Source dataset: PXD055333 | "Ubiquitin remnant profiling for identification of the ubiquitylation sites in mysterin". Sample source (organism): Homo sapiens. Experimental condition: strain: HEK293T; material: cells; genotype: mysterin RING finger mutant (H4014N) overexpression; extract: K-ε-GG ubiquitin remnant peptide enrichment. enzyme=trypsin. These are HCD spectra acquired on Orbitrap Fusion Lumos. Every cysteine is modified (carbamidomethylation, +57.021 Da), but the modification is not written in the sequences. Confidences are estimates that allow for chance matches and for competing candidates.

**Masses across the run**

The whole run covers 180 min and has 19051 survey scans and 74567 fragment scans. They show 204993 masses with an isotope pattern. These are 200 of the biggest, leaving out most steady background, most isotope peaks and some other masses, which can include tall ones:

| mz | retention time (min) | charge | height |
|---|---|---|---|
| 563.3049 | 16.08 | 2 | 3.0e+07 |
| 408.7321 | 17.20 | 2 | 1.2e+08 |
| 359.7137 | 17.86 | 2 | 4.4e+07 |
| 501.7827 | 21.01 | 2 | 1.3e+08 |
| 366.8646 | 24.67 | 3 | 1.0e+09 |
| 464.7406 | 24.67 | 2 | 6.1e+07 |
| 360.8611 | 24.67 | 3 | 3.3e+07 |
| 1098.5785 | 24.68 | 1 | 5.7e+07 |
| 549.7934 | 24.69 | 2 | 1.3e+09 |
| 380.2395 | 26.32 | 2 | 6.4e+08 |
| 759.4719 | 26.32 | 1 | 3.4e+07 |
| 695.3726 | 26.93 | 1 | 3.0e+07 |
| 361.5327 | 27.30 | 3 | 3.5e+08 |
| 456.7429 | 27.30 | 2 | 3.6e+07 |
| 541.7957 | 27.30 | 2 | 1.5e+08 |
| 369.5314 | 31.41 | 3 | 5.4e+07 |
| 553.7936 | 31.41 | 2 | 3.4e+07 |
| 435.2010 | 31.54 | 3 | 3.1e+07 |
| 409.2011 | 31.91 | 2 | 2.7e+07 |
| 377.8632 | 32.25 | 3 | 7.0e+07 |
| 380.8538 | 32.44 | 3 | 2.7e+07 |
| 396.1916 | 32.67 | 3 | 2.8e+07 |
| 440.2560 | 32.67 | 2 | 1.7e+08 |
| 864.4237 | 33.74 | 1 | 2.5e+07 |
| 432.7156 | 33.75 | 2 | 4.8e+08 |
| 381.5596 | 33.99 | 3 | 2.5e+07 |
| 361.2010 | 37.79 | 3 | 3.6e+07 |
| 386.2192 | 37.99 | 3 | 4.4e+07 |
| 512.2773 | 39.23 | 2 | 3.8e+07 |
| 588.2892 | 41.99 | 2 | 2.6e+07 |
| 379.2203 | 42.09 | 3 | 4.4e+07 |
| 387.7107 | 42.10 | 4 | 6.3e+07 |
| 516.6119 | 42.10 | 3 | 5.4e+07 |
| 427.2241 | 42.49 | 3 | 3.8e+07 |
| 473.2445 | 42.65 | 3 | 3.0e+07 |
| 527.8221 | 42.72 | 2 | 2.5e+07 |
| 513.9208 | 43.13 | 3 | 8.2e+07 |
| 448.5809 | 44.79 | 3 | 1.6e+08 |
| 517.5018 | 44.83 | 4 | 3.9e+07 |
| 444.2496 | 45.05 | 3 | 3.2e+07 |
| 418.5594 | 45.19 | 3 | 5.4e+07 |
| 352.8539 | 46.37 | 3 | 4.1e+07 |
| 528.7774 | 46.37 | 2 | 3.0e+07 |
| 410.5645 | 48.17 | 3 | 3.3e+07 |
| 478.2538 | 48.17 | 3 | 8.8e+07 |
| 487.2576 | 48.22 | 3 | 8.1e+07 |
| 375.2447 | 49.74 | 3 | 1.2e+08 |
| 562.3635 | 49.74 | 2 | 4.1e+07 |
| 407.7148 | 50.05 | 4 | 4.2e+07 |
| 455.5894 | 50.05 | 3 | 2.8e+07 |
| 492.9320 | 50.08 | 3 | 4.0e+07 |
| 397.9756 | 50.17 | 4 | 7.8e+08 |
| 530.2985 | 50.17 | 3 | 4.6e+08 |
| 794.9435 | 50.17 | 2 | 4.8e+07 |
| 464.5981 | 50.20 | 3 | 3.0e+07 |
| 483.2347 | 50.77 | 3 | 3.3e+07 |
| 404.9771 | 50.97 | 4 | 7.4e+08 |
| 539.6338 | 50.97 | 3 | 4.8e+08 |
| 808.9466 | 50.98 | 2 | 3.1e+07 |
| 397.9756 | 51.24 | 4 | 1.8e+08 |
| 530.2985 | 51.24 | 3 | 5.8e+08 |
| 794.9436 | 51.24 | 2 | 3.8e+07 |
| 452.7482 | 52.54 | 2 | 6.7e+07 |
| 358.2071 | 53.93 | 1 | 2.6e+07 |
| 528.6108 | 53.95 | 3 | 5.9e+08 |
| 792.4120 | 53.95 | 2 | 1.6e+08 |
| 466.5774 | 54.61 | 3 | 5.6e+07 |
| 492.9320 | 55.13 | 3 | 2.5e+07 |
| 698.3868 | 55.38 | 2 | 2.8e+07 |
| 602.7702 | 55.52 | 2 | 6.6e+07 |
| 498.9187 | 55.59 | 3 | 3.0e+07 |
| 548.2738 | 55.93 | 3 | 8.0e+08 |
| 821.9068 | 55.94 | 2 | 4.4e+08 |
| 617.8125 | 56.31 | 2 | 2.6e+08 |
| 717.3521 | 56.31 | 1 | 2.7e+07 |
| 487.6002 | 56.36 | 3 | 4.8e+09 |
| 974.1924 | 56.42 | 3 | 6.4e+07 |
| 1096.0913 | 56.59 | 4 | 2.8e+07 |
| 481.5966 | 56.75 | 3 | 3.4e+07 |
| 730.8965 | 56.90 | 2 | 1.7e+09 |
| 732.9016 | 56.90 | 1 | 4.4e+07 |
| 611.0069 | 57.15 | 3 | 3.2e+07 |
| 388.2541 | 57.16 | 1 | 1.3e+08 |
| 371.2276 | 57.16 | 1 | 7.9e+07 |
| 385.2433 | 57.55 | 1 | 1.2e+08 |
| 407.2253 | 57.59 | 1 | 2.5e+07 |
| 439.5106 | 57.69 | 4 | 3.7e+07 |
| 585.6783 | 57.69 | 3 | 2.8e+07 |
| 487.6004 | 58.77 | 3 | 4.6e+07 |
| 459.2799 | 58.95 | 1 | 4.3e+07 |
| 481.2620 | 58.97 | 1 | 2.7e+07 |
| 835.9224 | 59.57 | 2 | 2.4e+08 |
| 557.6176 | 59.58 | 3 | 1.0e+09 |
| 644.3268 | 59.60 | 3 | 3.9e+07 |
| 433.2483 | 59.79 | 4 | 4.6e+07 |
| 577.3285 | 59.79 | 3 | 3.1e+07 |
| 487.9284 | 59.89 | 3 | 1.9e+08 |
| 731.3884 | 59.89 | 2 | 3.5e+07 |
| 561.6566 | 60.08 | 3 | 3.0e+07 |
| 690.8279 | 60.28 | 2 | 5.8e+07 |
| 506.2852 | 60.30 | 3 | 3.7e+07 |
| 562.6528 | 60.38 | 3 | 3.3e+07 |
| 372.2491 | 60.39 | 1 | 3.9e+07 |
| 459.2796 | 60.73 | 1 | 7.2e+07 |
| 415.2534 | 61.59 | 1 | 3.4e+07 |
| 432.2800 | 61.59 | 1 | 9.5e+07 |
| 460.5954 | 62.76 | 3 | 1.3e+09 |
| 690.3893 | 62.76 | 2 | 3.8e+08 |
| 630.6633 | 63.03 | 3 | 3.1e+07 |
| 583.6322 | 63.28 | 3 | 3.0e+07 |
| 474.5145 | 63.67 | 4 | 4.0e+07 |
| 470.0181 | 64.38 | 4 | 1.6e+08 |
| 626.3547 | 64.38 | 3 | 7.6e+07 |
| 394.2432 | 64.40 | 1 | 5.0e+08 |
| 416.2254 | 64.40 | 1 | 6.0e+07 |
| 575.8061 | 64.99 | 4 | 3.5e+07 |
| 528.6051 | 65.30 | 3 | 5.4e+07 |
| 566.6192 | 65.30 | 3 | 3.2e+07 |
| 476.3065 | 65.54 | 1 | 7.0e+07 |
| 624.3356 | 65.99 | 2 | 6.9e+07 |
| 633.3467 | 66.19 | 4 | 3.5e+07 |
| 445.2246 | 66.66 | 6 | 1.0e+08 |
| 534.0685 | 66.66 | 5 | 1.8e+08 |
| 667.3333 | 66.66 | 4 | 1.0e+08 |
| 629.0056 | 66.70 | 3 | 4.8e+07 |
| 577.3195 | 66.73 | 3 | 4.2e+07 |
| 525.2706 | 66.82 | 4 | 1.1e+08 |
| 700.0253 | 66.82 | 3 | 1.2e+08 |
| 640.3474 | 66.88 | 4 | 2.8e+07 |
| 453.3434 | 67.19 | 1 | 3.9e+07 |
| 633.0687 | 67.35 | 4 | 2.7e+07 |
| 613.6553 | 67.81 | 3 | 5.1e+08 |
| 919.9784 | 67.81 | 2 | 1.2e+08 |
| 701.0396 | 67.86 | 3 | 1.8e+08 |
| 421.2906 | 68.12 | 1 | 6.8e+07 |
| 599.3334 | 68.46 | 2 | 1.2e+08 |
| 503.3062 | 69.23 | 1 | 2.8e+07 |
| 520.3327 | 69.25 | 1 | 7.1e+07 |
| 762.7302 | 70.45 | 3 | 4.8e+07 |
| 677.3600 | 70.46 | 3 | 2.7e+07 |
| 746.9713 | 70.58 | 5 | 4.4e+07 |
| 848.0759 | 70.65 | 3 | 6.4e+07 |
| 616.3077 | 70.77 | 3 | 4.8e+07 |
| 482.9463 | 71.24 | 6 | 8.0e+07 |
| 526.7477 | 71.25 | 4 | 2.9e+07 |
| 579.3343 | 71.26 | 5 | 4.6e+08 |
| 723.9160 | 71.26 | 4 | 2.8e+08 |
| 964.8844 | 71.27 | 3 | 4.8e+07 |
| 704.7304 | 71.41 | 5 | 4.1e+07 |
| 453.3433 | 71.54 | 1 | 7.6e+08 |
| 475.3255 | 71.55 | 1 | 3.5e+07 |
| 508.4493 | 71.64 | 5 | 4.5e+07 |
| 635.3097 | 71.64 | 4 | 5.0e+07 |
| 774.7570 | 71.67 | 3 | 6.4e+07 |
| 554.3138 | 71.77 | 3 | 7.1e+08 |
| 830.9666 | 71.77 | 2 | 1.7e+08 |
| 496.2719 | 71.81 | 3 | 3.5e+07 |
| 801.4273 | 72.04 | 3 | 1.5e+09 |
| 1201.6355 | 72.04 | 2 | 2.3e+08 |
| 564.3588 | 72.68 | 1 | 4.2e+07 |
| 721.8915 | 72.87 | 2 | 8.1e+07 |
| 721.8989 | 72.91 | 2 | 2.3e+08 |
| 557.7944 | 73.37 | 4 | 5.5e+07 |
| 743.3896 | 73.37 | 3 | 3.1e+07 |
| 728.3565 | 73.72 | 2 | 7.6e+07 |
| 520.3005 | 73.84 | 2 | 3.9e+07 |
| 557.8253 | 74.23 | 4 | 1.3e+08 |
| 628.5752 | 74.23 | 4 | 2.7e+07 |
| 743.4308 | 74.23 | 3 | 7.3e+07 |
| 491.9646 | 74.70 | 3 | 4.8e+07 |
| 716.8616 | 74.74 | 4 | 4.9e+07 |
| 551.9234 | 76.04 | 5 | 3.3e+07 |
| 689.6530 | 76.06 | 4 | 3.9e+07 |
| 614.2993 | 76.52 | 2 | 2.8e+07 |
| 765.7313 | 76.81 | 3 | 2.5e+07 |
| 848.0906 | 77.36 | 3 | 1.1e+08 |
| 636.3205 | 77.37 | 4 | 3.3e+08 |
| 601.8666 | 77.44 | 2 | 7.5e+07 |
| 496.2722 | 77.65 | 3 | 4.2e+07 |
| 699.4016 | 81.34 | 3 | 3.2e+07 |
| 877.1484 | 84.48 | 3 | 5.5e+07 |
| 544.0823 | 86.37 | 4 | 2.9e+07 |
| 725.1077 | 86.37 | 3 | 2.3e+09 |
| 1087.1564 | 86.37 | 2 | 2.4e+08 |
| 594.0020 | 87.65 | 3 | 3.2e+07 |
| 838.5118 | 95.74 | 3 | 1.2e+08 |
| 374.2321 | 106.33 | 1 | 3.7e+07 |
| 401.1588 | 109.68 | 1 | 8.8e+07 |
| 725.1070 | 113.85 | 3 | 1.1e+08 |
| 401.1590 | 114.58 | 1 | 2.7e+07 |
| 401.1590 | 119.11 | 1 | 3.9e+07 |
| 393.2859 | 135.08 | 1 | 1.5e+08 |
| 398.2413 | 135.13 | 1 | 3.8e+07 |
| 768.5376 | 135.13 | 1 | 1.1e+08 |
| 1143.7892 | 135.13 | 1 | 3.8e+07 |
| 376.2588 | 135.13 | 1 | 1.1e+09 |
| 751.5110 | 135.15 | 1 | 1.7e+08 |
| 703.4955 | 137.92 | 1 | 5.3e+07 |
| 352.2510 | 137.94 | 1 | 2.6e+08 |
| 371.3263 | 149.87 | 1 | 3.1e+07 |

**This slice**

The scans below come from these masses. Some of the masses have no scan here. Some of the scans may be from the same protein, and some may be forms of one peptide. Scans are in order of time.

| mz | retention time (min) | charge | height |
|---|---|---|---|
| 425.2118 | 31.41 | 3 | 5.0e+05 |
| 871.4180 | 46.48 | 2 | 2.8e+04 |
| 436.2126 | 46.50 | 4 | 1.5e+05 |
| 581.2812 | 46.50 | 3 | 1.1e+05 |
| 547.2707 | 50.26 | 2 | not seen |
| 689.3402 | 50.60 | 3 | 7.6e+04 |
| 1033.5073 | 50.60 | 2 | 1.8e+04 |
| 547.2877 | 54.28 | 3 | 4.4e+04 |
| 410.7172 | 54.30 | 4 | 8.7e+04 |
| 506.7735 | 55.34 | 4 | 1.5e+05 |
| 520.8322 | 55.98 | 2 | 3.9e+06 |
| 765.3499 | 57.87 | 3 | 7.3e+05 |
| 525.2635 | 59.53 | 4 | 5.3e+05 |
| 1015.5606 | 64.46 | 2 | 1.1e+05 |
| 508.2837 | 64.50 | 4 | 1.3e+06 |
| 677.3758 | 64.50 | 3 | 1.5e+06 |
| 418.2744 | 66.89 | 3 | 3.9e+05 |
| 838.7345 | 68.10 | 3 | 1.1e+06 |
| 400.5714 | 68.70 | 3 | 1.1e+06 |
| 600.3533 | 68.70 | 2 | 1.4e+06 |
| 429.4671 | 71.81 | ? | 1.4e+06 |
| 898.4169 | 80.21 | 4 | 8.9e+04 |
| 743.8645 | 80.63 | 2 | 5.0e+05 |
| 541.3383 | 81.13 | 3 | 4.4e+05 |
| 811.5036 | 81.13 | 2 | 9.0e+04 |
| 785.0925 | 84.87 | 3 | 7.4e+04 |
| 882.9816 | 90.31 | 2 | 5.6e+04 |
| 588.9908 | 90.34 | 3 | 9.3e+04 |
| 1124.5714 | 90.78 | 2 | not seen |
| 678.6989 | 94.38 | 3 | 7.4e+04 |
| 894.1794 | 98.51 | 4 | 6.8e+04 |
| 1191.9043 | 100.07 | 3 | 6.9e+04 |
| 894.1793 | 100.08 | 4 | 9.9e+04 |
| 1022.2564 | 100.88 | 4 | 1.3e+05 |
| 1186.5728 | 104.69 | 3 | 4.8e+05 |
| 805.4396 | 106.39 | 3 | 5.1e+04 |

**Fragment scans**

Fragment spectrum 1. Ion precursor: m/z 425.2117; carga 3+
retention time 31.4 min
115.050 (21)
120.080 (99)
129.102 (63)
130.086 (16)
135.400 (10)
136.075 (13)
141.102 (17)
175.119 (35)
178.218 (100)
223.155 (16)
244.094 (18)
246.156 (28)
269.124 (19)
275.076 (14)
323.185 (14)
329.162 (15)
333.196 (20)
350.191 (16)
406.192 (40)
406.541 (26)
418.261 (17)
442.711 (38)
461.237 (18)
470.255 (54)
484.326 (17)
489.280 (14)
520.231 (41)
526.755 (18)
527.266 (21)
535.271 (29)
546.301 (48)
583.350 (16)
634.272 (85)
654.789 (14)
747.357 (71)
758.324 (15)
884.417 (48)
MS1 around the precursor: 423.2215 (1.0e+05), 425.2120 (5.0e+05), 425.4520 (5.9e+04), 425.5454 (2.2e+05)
Marked peaks: y1+ +R 175.119; y2+ +A 246.156; y3+ +C 406.192; y4+ +N 520.231; y5+ +N 634.272; y6+ +I 747.357; y7+ +H 884.417; y7++ 442.711; imm. F 120.080
Best match: FK[GG]HINNCAR
Certainty: 99%
Other possibilities: n/a
From: Protein IMPACT (IMPACT, Q9P2X3)

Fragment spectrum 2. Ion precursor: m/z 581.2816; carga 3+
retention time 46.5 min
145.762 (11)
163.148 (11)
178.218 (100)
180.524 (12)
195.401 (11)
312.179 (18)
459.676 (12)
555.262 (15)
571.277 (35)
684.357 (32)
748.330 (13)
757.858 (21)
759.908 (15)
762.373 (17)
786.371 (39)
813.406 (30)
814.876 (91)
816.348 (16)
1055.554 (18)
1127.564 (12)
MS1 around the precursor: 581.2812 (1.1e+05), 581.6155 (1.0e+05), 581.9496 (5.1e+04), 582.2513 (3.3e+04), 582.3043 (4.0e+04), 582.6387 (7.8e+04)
Marked peaks: y2+ +HR 312.179; y4+ +MQ 571.277; y5+ +I 684.357; y6+ +E 813.406; y7+ +K[GG] 1055.554; y12++ 757.858; y13++ +G 786.371; y14++ +G 814.876
Best match: LGGGSEDAK[GG]EIMQHR
Certainty: 99%
Other possibilities: n/a
From: RAC-alpha serine/threonine-protein kinase (AKT1, P31749)

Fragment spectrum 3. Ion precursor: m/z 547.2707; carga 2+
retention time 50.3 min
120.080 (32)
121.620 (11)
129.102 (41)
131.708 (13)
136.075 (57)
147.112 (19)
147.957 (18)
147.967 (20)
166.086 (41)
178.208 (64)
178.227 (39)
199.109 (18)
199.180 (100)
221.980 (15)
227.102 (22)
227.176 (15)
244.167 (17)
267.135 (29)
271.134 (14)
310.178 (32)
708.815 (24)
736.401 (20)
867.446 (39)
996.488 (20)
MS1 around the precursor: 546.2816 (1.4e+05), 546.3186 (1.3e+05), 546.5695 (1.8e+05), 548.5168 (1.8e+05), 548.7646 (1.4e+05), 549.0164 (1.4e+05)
Marked peaks: -
Best match: no reliable match

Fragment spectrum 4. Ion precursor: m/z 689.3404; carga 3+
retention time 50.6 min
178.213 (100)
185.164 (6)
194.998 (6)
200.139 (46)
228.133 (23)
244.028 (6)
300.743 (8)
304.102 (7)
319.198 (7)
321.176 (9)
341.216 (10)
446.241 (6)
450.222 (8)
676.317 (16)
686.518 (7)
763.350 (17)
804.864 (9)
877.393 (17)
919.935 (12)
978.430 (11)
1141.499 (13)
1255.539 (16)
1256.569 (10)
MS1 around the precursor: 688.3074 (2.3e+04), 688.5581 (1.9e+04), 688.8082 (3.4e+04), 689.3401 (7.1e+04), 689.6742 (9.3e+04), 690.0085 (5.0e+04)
Marked peaks: y3+ +SSK 321.176; y4+ +E 450.222; y6+ +PE 676.317; y7+ +S 763.350; y8+ +N 877.393; y9+ +T 978.430; y10+ +Y 1141.499; y11+ +N 1255.539; y15++ 919.935; b2+ +NI 228.133; b3+ +L 341.216; y13-H2O++ 804.864; a2+ 200.139
Best match: NILVEK[GG]NYTNSPEESSK
Certainty: 99%
Other possibilities: n/a
From: Protein IMPACT (IMPACT, Q9P2X3)

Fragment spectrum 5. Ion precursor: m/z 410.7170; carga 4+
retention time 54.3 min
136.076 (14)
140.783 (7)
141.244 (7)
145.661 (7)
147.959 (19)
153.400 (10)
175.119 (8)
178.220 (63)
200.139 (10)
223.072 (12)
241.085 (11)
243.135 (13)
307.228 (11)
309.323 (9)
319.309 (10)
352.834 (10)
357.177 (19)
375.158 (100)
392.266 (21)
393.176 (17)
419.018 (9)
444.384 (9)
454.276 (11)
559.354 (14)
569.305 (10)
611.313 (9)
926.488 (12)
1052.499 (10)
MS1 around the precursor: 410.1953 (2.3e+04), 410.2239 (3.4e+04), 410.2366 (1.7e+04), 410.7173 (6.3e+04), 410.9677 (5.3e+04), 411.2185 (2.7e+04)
Marked peaks: y4+ 454.276; y5+ +D 569.305; b2+ +LE 243.135; b3+ +N 357.177
Best match: LENLMLDK[GG]DGHIK
Certainty: 90%
Other possibilities: n/a
From: RAC-alpha serine/threonine-protein kinase (AKT1, P31749) (or a close relative)

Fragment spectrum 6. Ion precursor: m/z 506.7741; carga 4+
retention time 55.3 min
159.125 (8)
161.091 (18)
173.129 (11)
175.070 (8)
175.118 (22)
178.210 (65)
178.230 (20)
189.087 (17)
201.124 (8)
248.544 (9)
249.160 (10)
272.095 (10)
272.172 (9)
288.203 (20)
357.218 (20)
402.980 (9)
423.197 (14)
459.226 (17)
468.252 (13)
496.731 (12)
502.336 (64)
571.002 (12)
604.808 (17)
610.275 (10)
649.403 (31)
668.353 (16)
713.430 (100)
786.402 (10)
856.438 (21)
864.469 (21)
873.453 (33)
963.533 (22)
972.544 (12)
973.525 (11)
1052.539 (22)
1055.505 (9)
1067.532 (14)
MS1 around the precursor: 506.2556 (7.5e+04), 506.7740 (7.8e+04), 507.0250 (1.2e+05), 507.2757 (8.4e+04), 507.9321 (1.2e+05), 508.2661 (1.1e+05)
Marked peaks: y5+ 713.430; y5++ 357.218; y6+ +C 873.453; y7+ +V 972.544; b2+ +ST 189.087; b8+ 856.438; b10+ +PV 1052.539; a2+ 161.091; int. PK[GG]Q 468.252
Best match: STFQAHLAPVVCPK[GG]QVK
Certainty: 85%
Other possibilities: STFQAHLAPVVCPKQVK[GG] [5%]
These differ only in where the modification sits.
From: Protein IMPACT (IMPACT, Q9P2X3)

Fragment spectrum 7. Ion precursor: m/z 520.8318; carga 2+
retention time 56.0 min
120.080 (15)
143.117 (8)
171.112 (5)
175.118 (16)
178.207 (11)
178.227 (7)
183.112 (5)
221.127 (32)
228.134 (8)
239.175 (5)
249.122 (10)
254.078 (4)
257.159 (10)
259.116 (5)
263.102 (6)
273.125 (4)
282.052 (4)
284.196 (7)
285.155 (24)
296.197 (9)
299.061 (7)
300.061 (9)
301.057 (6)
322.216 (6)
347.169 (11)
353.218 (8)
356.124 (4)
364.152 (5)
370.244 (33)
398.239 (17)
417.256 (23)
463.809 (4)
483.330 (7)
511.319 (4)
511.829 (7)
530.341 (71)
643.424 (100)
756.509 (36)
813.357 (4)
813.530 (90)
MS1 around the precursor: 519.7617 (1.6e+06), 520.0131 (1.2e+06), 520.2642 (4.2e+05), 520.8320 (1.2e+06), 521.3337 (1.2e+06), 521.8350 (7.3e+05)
Marked peaks: y1+ +R 175.118; y2+ +K[GG] 417.256; y3+ +L 530.341; y4+ +I 643.424; y4++ 322.216; y5+ +L 756.509; y6+ +G 813.530; y7++ +L 463.809; b3+ +GGL 228.134; b4+ +G 285.155; b5+ +L 398.239; b6+ +I 511.319; y5-NH3++ 370.244; a4+ 257.159; a6+ 483.330; prec-H2O++ 511.829; int. GL-CO 143.117; int. GL 171.112; int. LGL 284.196
Best match: GGLGLILK[GG]R
Certainty: 99%
Other possibilities: n/a
From: 26S proteasome non-ATPase regulatory subunit 10 (PSMD10, O75832)

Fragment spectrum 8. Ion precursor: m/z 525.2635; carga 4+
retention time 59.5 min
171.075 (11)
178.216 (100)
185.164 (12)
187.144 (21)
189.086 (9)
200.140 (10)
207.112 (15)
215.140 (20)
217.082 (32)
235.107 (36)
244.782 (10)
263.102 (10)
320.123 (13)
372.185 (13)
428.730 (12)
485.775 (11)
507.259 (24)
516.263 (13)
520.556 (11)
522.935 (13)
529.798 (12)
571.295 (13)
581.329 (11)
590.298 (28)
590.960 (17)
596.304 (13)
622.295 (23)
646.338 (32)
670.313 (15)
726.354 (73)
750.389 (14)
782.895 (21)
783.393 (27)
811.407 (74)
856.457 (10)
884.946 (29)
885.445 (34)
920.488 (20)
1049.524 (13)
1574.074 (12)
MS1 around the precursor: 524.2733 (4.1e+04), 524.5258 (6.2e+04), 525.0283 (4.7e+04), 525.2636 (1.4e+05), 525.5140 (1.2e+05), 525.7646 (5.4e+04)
Marked peaks: y5+ 507.259; y6+ +D 622.295; y7+ +K 750.389; y9+ +GI 920.488; y11++ +K[GG]E 646.338; y12++ +C 726.354; y13++ +L 782.895; y14++ +G 811.407; y15++ +F 884.946; y15+++ 590.298; b2+ +IT 215.140; y10-H2O++ 516.263; a2+ 187.144; prec++ 1049.524; int. TD-CO 189.086; int. TD 217.082; int. DF-CO 235.107; int. DF 263.102; int. DFG 320.123; y13++ 13C 783.393; y15++ 13C 885.445
Best match: ITDFGLCK[GG]EGIKDGATMK
Certainty: 99%
Other possibilities: n/a
From: RAC-alpha serine/threonine-protein kinase (AKT1, P31749)

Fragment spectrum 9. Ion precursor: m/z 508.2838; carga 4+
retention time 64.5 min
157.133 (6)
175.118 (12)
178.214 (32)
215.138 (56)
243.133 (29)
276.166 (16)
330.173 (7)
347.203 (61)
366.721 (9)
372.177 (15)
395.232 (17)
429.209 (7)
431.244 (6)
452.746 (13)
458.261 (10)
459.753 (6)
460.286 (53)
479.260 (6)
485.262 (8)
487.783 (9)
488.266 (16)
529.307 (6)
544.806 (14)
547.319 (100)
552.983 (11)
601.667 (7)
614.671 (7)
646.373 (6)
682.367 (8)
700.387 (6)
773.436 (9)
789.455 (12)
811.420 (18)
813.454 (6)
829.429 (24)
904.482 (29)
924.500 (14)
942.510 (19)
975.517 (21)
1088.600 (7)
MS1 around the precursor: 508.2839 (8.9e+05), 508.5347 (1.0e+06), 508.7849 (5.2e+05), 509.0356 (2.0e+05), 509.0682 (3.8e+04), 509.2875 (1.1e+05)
Marked peaks: y1+ +R 175.118; y2+ +T 276.166; y3+ +A 347.203; y4+ +L 460.286; y5+ +S 547.319; y6+ +K[GG] 789.455; y6++ 395.232; y7+ +D 904.482; y7++ 452.746; y8+ +A 975.517; y8++ 488.266; y9+ +L 1088.600; y9++ 544.806; y13++ 773.436; b2+ +LE 243.133; b3+ +E 372.177; b4+ +L 485.262; b7+ +KES 829.429; b8+ +I 942.510; y3-NH3+ 330.173; y5-H2O+ 529.307; y8-H2O++ 479.260; y12-H2O++ 700.387; b7-H2O+ 811.420; b8-H2O+ 924.500; a2+ 215.138; int. ADK[GG] 429.209; int. LKES 458.261
Best match: LEELKESILADK[GG]SLATR
Certainty: 99%
Other possibilities: n/a
From: 26S proteasome non-ATPase regulatory subunit 10 (PSMD10, O75832)

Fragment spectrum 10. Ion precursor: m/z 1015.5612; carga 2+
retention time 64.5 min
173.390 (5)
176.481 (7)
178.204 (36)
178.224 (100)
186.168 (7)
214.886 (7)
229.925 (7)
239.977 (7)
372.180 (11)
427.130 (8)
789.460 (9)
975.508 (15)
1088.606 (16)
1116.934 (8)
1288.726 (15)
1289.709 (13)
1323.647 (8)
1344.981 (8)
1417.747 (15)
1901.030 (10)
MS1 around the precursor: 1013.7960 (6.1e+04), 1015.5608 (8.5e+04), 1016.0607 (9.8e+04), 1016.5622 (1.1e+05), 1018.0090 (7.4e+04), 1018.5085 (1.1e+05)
The same neutral mass as scan 9, in a different charge state and at about the same time. The peaks in common include that scan's b3+, y6+, y8+ and y9+.
Marked peaks: y6+ 789.460; y8+ +AD 975.508; y9+ +L 1088.606; y11+ +SI 1288.726; y12+ +E 1417.747; b3+ +LEE 372.180
Best match: LEELKESILADK[GG]SLATR
Certainty: 90%
Other possibilities: n/a
From: 26S proteasome non-ATPase regulatory subunit 10 (PSMD10, O75832)

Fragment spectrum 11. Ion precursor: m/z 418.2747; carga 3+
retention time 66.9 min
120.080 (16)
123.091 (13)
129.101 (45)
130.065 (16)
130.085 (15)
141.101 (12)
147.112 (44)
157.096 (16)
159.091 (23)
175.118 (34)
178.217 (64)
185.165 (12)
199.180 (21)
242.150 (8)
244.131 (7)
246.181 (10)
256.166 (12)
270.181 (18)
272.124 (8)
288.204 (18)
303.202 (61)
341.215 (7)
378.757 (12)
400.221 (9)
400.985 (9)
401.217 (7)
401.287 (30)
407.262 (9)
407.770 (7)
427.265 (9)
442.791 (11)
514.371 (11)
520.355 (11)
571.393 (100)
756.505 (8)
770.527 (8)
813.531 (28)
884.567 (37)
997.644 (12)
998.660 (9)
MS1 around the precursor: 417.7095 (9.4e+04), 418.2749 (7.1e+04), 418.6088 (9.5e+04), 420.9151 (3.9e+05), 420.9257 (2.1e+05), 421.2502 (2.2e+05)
Marked peaks: y1+ +R 175.118; y2+ +L 288.204; y3+ +L 401.287; y4+ +L 514.371; y5+ +G 571.393; y6+ +K[GG] 813.531; y6++ 407.262; y7+ +A 884.567; y7++ 442.791; y8+ +L 997.644; b2+ +VG 157.096; b3+ +V 256.166; a2+ 129.101; int. GVL 270.181; int. LAK[GG] 427.265
Best match: VGVLAK[GG]GLLLR
Certainty: 99%
Other possibilities: n/a
From: Zinc finger RNA-binding protein (ZFR, Q96KR1)

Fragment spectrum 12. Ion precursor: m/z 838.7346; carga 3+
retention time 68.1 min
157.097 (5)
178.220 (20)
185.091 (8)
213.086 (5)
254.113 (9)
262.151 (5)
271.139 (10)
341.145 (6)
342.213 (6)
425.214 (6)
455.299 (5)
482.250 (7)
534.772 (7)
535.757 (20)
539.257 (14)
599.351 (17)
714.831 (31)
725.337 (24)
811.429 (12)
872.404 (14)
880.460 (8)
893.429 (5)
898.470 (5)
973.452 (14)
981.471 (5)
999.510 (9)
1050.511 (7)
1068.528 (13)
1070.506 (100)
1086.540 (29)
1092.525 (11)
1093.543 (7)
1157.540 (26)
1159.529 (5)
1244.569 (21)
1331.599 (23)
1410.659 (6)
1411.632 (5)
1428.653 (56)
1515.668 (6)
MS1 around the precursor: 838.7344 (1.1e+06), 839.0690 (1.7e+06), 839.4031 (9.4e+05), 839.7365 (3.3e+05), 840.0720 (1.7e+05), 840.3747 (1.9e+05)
Marked peaks: y2+ +SR 262.151; y3+ +Y 425.214; y4+ +N 539.257; y5+ +W 725.337; y6+ +F 872.404; y7+ +T 973.452; y8+ +P 1070.506; y8++ 535.757; y9+ +S 1157.540; y10+ +S 1244.569; y11+ +S 1331.599; y12+ +P 1428.653; y12++ 714.831; b2+ +VK[GG] 342.213; b3+ +L 455.299; b5+ +GS 599.351; b7+ +PD 811.429; b8+ +S 898.470; b9+ +T 999.510; b10+ +S 1086.540; y12-NH3+ 1411.632; b8-H2O+ 880.460; b10-H2O+ 1068.528; b10-H2O++ 534.772; int. SP-CO 157.097; int. SP 185.091; int. PD 213.086
Best match: VK[GG]LGSPDSTSPSSSPTFWNYSR
Certainty: 99%
Other possibilities: n/a
From: Transmembrane protein 209 (TMEM209, Q96SK2)

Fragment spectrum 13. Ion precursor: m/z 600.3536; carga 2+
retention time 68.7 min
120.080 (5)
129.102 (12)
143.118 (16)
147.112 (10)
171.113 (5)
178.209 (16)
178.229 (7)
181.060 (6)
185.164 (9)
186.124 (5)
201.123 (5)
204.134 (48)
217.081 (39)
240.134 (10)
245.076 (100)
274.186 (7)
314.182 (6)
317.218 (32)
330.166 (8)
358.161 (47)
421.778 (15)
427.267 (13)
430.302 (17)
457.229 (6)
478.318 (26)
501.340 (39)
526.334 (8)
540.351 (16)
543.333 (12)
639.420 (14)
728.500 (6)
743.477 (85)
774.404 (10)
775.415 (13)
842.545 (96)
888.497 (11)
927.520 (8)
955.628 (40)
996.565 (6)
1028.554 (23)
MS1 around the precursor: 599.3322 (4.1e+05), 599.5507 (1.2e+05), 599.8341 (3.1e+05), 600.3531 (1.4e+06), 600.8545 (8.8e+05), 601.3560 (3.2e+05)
Marked peaks: y1+ +K 147.112; y2+ +G 204.134; y3+ +L 317.218; y4+ +L 430.302; y5+ +A 501.340; y6+ +K[GG] 743.477; y7+ +V 842.545; y7++ 421.778; y8+ +I 955.628; y8++ 478.318; b2+ +DE 245.076; b3+ +I 358.161; b4+ +V 457.229; b8+ 996.565; y1-H2O+ 129.102; y2-H2O+ 186.124; a2+ 217.081; a3+ 330.166; int. LG-CO 143.118; int. LG 171.113; int. K[GG]A 314.182; int. K[GG]AL 427.267; int. IVK[GG]A 526.334; int. K[GG]ALL 540.351
Best match: DEIVK[GG]ALLGK
Certainty: 99%
Other possibilities: n/a
From: 26S proteasome non-ATPase regulatory subunit 10 (PSMD10, O75832)

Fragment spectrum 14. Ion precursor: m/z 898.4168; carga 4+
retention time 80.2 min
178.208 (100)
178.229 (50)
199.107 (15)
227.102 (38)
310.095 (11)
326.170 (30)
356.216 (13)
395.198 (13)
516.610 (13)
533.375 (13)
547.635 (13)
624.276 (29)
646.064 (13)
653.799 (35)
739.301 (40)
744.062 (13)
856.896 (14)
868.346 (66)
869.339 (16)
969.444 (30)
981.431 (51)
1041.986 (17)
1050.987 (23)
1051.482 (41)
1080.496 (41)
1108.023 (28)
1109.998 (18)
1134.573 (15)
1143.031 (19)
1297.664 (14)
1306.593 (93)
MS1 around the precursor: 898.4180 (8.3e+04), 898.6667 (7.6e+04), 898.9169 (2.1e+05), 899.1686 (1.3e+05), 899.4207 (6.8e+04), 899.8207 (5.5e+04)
Marked peaks: y5+ 624.276; y6+ +D 739.301; y7+ +E 868.346; y8+ +L 981.431; y9+ +V 1080.496; y11+ +PE 1306.593; y11++ 653.799; b17++ 969.444; b20++ +YLA 1143.031; int. TP 199.107; int. PE 227.102; int. PEV 326.170
Best match: EGIKDGATMK[GG]TFCGTPEYLAPEVLEDNDYGR
Certainty: 50%
Other possibilities: EGIK[GG]DGATMKTFCGTPEYLAPEVLEDNDYGR [35%]
These differ only in where the modification sits.
From: RAC-alpha serine/threonine-protein kinase (AKT1, P31749)

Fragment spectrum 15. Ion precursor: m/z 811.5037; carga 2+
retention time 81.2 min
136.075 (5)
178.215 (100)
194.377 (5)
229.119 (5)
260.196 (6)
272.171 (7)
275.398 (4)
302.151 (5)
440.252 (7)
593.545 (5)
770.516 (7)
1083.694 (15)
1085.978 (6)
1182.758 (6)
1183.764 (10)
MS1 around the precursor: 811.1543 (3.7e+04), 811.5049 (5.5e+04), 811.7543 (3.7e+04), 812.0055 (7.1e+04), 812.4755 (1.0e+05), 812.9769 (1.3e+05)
Marked peaks: y2+ +LK 260.196; y8+ 770.516; y10+ +AK[GG] 1083.694; y11+ +V 1182.758; b4+ 440.252
Best match: TPLQVAK[GG]GGLGLILK
Certainty: 90%
Other possibilities: n/a
From: 26S proteasome non-ATPase regulatory subunit 10 (PSMD10, O75832)

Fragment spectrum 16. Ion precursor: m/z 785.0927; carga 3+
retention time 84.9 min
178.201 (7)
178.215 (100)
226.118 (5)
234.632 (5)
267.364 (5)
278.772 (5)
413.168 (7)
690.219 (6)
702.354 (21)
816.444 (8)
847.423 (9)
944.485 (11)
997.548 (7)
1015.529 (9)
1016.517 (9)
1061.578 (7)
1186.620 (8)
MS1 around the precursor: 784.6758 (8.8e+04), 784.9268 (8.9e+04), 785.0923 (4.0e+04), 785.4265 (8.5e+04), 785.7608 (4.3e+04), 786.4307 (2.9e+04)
Marked peaks: y7+ 702.354; y9+ +EL 944.485; y10+ +K[GG] 1186.620
Best match: AVPFQNAILNVK[GG]ELGGADNIR
Certainty: 60%
Other possibilities: n/a
From: ADP-ribosylation factor-like protein 15 (ARL15, Q9NXU5), if the peptide is right

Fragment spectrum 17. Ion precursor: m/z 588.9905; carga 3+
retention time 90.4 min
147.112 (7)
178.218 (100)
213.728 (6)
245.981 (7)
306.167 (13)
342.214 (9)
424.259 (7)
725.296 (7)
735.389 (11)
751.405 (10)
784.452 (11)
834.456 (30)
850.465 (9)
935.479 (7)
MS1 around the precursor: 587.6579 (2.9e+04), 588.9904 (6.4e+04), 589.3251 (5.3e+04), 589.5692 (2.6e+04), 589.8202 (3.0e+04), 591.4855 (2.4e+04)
Marked peaks: y1+ +K 147.112; y6+ 751.405; y7+ +V 850.465; b2+ +VK[GG] 342.214; b6+ 784.452
Best match: VK[GG]LLDTMVDTFLQK
Certainty: 90%
Other possibilities: n/a
From: Polyamine-modulated factor 1 (PMF1, Q6P1K2)

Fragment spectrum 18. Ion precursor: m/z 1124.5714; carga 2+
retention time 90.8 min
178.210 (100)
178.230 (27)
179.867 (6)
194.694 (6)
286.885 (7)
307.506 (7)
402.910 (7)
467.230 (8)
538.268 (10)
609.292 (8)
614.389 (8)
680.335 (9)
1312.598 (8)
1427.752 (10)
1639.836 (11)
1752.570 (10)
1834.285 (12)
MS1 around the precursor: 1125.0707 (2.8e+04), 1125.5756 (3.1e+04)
Marked peaks: y15+ 1639.836; b6+ 467.230; b7+ +A 538.268; b8+ +A 609.292; b9+ +A 680.335
Best match: [Gln->pyro-Glu]-QAAAAAAAAAATAAWTGTTFTK[GG]K
Certainty: 60%
Other possibilities: n/a
From: Zinc finger RNA-binding protein (ZFR, Q96KR1), if the peptide is right

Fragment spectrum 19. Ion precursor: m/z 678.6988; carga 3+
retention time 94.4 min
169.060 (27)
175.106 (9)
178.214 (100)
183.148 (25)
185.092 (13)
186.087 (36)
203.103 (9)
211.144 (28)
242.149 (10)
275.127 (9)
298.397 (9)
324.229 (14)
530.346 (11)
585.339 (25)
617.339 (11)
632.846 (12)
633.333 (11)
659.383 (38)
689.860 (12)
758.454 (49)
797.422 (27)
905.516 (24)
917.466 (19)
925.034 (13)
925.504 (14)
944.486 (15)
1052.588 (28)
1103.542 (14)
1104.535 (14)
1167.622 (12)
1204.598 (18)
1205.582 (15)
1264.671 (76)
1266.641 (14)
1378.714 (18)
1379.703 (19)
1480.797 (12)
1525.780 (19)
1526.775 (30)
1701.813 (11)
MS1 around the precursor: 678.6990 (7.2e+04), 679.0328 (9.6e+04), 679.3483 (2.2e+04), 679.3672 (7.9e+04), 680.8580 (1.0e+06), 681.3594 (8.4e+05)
Marked peaks: y3+ +K[GG]LR 530.346; y4+ +E 659.383; y5+ +V 758.454; y6+ +F 905.516; y7+ +F 1052.588; y8+ +D 1167.622; y9+ +P 1264.671; y9++ 632.846; y10+ +N 1378.714; y10++ 689.860; y11+ +F 1525.780; b2+ +GQ 186.087; b2-NH3+ 169.060; int. PI-CO 183.148; int. PI 211.144; int. PII 324.229; int. PIIFN 585.339; y11+ 13C 1526.775
Best match: GQPIIFNPDFFVEK[GG]LR
Certainty: 99%
Other possibilities: n/a
From: Rho GTPase-activating protein 19 (ARHGAP19, Q14CB8)

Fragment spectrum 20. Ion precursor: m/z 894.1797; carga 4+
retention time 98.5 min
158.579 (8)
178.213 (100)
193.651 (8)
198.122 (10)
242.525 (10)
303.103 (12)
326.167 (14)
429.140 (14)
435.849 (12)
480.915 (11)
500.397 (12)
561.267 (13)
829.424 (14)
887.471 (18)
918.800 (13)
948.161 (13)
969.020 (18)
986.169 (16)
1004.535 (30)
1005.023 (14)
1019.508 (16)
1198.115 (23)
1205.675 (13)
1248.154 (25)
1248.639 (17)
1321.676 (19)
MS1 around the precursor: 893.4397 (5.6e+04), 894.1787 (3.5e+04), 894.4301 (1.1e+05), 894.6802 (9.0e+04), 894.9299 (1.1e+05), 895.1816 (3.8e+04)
Marked peaks: y15++ 887.471; y16++ +Y 969.020; y17++ +A 1004.535; y20++ +CNL 1198.115; y23+++ +LM[Oxidation]V 918.800; b2+ +[Acetyl]-ME 303.103; y3-NH3++ 158.579
Best match: [Acetyl]-MEGCVSNLM[Oxidation]VCNLAYSGKLEELK[GG]ESILADK
Certainty: 20%
Other possibilities: [Acetyl]-MEGCVSNLM[Oxidation]VCNLAYSGKLEELKESILADK[GG] [20%]; [Acetyl]-MEGCVSNLM[Oxidation]VCNLAYSGK[GG]LEELKESILADK [15%]
These differ only in where the modification sits.
From: 26S proteasome non-ATPase regulatory subunit 10 (PSMD10, O75832), if the peptide is right

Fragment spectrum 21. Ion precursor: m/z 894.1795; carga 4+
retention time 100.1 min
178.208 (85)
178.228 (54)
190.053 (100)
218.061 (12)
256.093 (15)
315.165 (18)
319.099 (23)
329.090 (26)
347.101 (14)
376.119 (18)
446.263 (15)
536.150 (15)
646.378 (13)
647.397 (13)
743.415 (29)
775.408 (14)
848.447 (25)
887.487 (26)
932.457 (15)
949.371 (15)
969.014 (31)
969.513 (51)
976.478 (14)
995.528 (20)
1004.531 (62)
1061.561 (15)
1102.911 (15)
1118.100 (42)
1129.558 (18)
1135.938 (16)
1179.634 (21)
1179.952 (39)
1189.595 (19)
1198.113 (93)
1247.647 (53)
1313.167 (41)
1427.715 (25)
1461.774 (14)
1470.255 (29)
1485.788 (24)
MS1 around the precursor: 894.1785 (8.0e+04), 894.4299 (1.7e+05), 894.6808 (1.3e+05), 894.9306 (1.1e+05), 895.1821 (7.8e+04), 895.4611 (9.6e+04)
Marked peaks: y4+ 446.263; y6+ +SI 646.378; y7+ +E 775.408; y15++ 887.487; y16++ +Y 969.014; y17++ +A 1004.531; y19++ +NL 1118.100; y20++ +C 1198.113; y21++ +V 1247.647; y22++ +M 1313.167; y25++ +SNL 1470.255; b1+ +[Acetyl]-M[Oxidation] 190.053; b2+ +E 319.099; b3+ +G 376.119; b4+ +C 536.150; b8+ 949.371; y3-H2O+ 315.165; y17-H2O++ 995.528; y20-NH3++ 1189.595; int. GC 218.061; int. EGC-H2O 329.090; int. EGC 347.101; y16++ 13C 969.513
Best match: [Acetyl]-M[Oxidation]EGCVSNLMVCNLAYSGKLEELK[GG]ESILADK
Certainty: 80%
Other possibilities: [Acetyl]-M[Oxidation]EGCVSNLMVCNLAYSGK[GG]LEELKESILADK [20%]
These differ only in where the modification sits.
From: 26S proteasome non-ATPase regulatory subunit 10 (PSMD10, O75832)

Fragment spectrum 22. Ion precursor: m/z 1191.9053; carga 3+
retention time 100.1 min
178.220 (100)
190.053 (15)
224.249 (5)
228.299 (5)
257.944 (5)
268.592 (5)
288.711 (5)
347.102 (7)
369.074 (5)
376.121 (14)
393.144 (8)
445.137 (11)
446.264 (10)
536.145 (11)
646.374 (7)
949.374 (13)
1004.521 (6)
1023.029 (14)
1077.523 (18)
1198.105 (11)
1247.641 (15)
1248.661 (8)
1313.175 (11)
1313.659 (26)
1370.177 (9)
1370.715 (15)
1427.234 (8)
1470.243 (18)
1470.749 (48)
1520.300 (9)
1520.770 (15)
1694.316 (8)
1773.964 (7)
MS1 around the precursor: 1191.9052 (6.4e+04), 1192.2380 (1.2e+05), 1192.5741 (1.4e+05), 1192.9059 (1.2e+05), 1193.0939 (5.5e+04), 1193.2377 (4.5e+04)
Marked peaks: y4+ 446.264; y6+ +SI 646.374; y15+ 1773.964; y17++ +AY 1004.521; y20++ +CNL 1198.105; y21++ +V 1247.641; y22++ +M 1313.175; y25++ +SNL 1470.243; b1+ +[Acetyl]-M[Oxidation] 190.053; b3+ +EG 376.121; b4+ +C 536.145; b8+ 949.374; y11-H2O+ 1370.715; int. EGC 347.102; y25++ 13C 1470.749
Best match: [Acetyl]-M[Oxidation]EGCVSNLMVCNLAYSGKLEELK[GG]ESILADK
Certainty: 70%
Other possibilities: [Acetyl]-M[Oxidation]EGCVSNLMVCNLAYSGK[GG]LEELKESILADK [20%]
These differ only in where the modification sits.
From: 26S proteasome non-ATPase regulatory subunit 10 (PSMD10, O75832)

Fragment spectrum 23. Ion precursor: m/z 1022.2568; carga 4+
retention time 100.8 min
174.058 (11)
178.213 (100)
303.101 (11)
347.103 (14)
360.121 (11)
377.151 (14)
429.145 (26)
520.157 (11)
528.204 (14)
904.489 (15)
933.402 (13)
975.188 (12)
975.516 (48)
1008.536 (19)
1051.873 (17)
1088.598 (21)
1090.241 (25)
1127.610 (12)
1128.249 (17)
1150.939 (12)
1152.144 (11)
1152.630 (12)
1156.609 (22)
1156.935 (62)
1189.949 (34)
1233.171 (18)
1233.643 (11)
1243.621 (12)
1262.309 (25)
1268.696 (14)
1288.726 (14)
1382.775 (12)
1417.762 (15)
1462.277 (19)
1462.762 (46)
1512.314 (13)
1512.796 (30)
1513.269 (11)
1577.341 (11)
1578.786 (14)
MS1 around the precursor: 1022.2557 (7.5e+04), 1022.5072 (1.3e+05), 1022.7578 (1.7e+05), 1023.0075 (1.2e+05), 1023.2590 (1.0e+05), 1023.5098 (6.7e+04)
Compared with scan 10, the neutral mass is about 2055.89 Da heavier. The peaks in common include scan 10's y8+, y9+, y11+ and y12+.
Marked peaks: y7+ 904.489; y8+ +A 975.516; y9+ +L 1088.598; y11+ +SI 1288.726; y12+ +E 1417.762; y21++ 1233.171; y22++ +A 1268.696; y25++ +CNL 1462.277; y25+++ 975.188; y27++ +MV 1577.341; y27+++ 1051.873; y29+++ +NL 1127.610; y30+++ +S 1156.609; b1+ +[Acetyl]-M 174.058; b2+ +E 303.101; b3+ +G 360.121; b4+ +C 520.157; int. EGC 347.103; y30+++ 13C 1156.935
Best match: [Acetyl]-MEGCVSNLMVCNLAYSGKLEELKESILADK[GG]SLATR
Certainty: 90%
Other possibilities: n/a
From: 26S proteasome non-ATPase regulatory subunit 10 (PSMD10, O75832)

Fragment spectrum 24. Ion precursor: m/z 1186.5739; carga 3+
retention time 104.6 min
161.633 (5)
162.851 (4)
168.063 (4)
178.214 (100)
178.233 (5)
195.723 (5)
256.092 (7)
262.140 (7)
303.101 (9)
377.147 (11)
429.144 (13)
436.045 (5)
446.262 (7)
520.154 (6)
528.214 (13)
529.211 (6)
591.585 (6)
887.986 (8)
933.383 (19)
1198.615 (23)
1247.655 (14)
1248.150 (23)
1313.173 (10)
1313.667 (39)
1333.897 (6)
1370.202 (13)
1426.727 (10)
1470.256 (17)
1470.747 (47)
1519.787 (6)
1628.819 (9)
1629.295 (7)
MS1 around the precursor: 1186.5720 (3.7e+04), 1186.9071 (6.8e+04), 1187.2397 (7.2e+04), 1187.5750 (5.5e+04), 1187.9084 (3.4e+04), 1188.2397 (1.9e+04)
Relative to scan 23, the neutral mass is about 528.30 Da lighter. Shared peaks include that scan's b2+ and b4+. Moved by the same mass, divided by the ion's charge: scan 23's y27++ to 1313.173 (y22++ here).
Marked peaks: y2+ +DK 262.140; y4+ +LA 446.262; y21++ 1247.655; y22++ +M 1313.173; y24++ +NL 1426.727; y25++ +S 1470.256; y26++ +V 1519.787; b2+ +[Acetyl]-ME 303.101; b4+ +GC 520.154; b8+ 933.383; y21++ 13C 1248.150; y25++ 13C 1470.747
Best match: [Acetyl]-MEGCVSNLMVCNLAYSGK[GG]LEELKESILADK
Certainty: 55%
Other possibilities: [Acetyl]-MEGCVSNLMVCNLAYSGKLEELK[GG]ESILADK [35%]
These differ only in where the modification sits.
From: 26S proteasome non-ATPase regulatory subunit 10 (PSMD10, O75832)

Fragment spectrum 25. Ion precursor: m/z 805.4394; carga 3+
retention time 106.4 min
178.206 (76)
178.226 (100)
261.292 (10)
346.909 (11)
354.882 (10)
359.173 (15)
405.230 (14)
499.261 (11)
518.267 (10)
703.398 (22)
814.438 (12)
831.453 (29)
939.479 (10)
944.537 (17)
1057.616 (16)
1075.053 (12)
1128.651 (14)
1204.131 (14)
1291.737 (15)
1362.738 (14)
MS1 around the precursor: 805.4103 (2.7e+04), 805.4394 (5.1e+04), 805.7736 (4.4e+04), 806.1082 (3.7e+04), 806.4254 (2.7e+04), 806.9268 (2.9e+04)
Marked peaks: y3+ +VMR 405.230; y6+ +AQV 703.398; y7+ +Q 831.453; y8+ +L 944.537; y9+ +L 1057.616; y10+ +A 1128.651; y11+ +Y 1291.737; y12+ +A 1362.738; b3+ +NML 359.173; b8+ 939.479; y7-NH3+ 814.438
Best match: NMLLQNPQLAYALLQAQVVMR
Certainty: 99%
Other possibilities: n/a
From: Cleavage stimulation factor subunit 2 (CSTF2, P33240) (or a close relative)

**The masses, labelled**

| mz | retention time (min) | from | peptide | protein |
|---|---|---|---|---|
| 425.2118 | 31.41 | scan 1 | FK[GG]HINNCAR | IMPACT |
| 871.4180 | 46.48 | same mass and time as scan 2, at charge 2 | LGGGSEDAK[GG]EIMQHR | AKT1 |
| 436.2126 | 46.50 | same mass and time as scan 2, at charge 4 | LGGGSEDAK[GG]EIMQHR | AKT1 |
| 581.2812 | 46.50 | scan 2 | LGGGSEDAK[GG]EIMQHR | AKT1 |
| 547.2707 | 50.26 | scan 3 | not assigned | - |
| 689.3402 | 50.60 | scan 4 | NILVEK[GG]NYTNSPEESSK | IMPACT |
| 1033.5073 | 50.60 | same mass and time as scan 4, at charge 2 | NILVEK[GG]NYTNSPEESSK | IMPACT |
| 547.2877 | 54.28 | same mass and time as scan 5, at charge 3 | LENLMLDK[GG]DGHIK | AKT1 (or a close relative) |
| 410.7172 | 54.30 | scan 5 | LENLMLDK[GG]DGHIK | AKT1 (or a close relative) |
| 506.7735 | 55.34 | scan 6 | STFQAHLAPVVCPK[GG]QVK (site uncertain) | IMPACT |
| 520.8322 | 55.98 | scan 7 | GGLGLILK[GG]R | PSMD10 |
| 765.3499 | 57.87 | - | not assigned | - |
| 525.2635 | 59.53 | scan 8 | ITDFGLCK[GG]EGIKDGATMK | AKT1 |
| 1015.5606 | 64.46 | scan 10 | LEELKESILADK[GG]SLATR | PSMD10 |
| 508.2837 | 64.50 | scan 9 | LEELKESILADK[GG]SLATR | PSMD10 |
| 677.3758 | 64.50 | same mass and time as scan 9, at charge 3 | LEELKESILADK[GG]SLATR | PSMD10 |
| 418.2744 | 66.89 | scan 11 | VGVLAK[GG]GLLLR | ZFR |
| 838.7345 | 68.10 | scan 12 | VK[GG]LGSPDSTSPSSSPTFWNYSR | TMEM209 |
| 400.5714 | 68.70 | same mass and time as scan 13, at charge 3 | DEIVK[GG]ALLGK | PSMD10 |
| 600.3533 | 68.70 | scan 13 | DEIVK[GG]ALLGK | PSMD10 |
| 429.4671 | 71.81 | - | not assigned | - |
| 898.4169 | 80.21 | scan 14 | EGIKDGATMK[GG]TFCGTPEYLAPEVLEDNDYGR (site uncertain) | AKT1 |
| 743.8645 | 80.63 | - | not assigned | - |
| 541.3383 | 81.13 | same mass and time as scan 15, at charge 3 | TPLQVAK[GG]GGLGLILK | PSMD10 |
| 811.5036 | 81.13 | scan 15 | TPLQVAK[GG]GGLGLILK | PSMD10 |
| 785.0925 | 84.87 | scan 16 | AVPFQNAILNVK[GG]ELGGADNIR (uncertain) | ARL15, if the peptide is right |
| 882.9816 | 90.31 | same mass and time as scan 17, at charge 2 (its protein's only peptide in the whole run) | VK[GG]LLDTMVDTFLQK | PMF1 (rests on one peptide) |
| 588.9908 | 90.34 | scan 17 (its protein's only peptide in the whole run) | VK[GG]LLDTMVDTFLQK | PMF1 (rests on one peptide) |
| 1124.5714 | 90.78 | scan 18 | [Gln->pyro-Glu]-QAAAAAAAAAATAAWTGTTFTK[GG]K (uncertain) | ZFR, if the peptide is right |
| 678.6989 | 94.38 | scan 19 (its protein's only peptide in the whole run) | GQPIIFNPDFFVEK[GG]LR | ARHGAP19 (rests on one peptide) |
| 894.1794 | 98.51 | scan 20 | [Acetyl]-MEGCVSNLM[Oxidation]VCNLAYSGKLEELK[GG]ESILADK (only a guess) | PSMD10, if the peptide is right |
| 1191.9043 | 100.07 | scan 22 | [Acetyl]-M[Oxidation]EGCVSNLMVCNLAYSGKLEELK[GG]ESILADK (site uncertain) | PSMD10 |
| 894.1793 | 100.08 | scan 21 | [Acetyl]-M[Oxidation]EGCVSNLMVCNLAYSGKLEELK[GG]ESILADK (site uncertain) | PSMD10 |
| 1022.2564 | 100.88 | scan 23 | [Acetyl]-MEGCVSNLMVCNLAYSGKLEELKESILADK[GG]SLATR | PSMD10 |
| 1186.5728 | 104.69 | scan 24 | [Acetyl]-MEGCVSNLMVCNLAYSGK[GG]LEELKESILADK (site uncertain) | PSMD10 |
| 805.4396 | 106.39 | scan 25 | NMLLQNPQLAYALLQAQVVMR | CSTF2 (or a close relative) |

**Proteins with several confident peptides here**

- Scans 1, 4 and 6: 3 peptides of Protein IMPACT (IMPACT, Q9P2X3). These scans cover residues 184-200 and 278-303 of its 320 residues.
- Scans 2, 5, 8 and 14: 4 peptides of RAC-alpha serine/threonine-protein kinase (AKT1, P31749). These scans cover residues 277-328 and 392-406 of its 480 residues. 1 of the peptides could also come from a close relative.
- Scans 7, 9, 10, 13, 15, 21, 22, 23 and 24: 6 peptides of 26S proteasome non-ATPase regulatory subunit 10 (PSMD10, O75832). These scans cover residues 1-35, 86-95 and 207-222 of its 226 residues. Scan 20 may belong here too.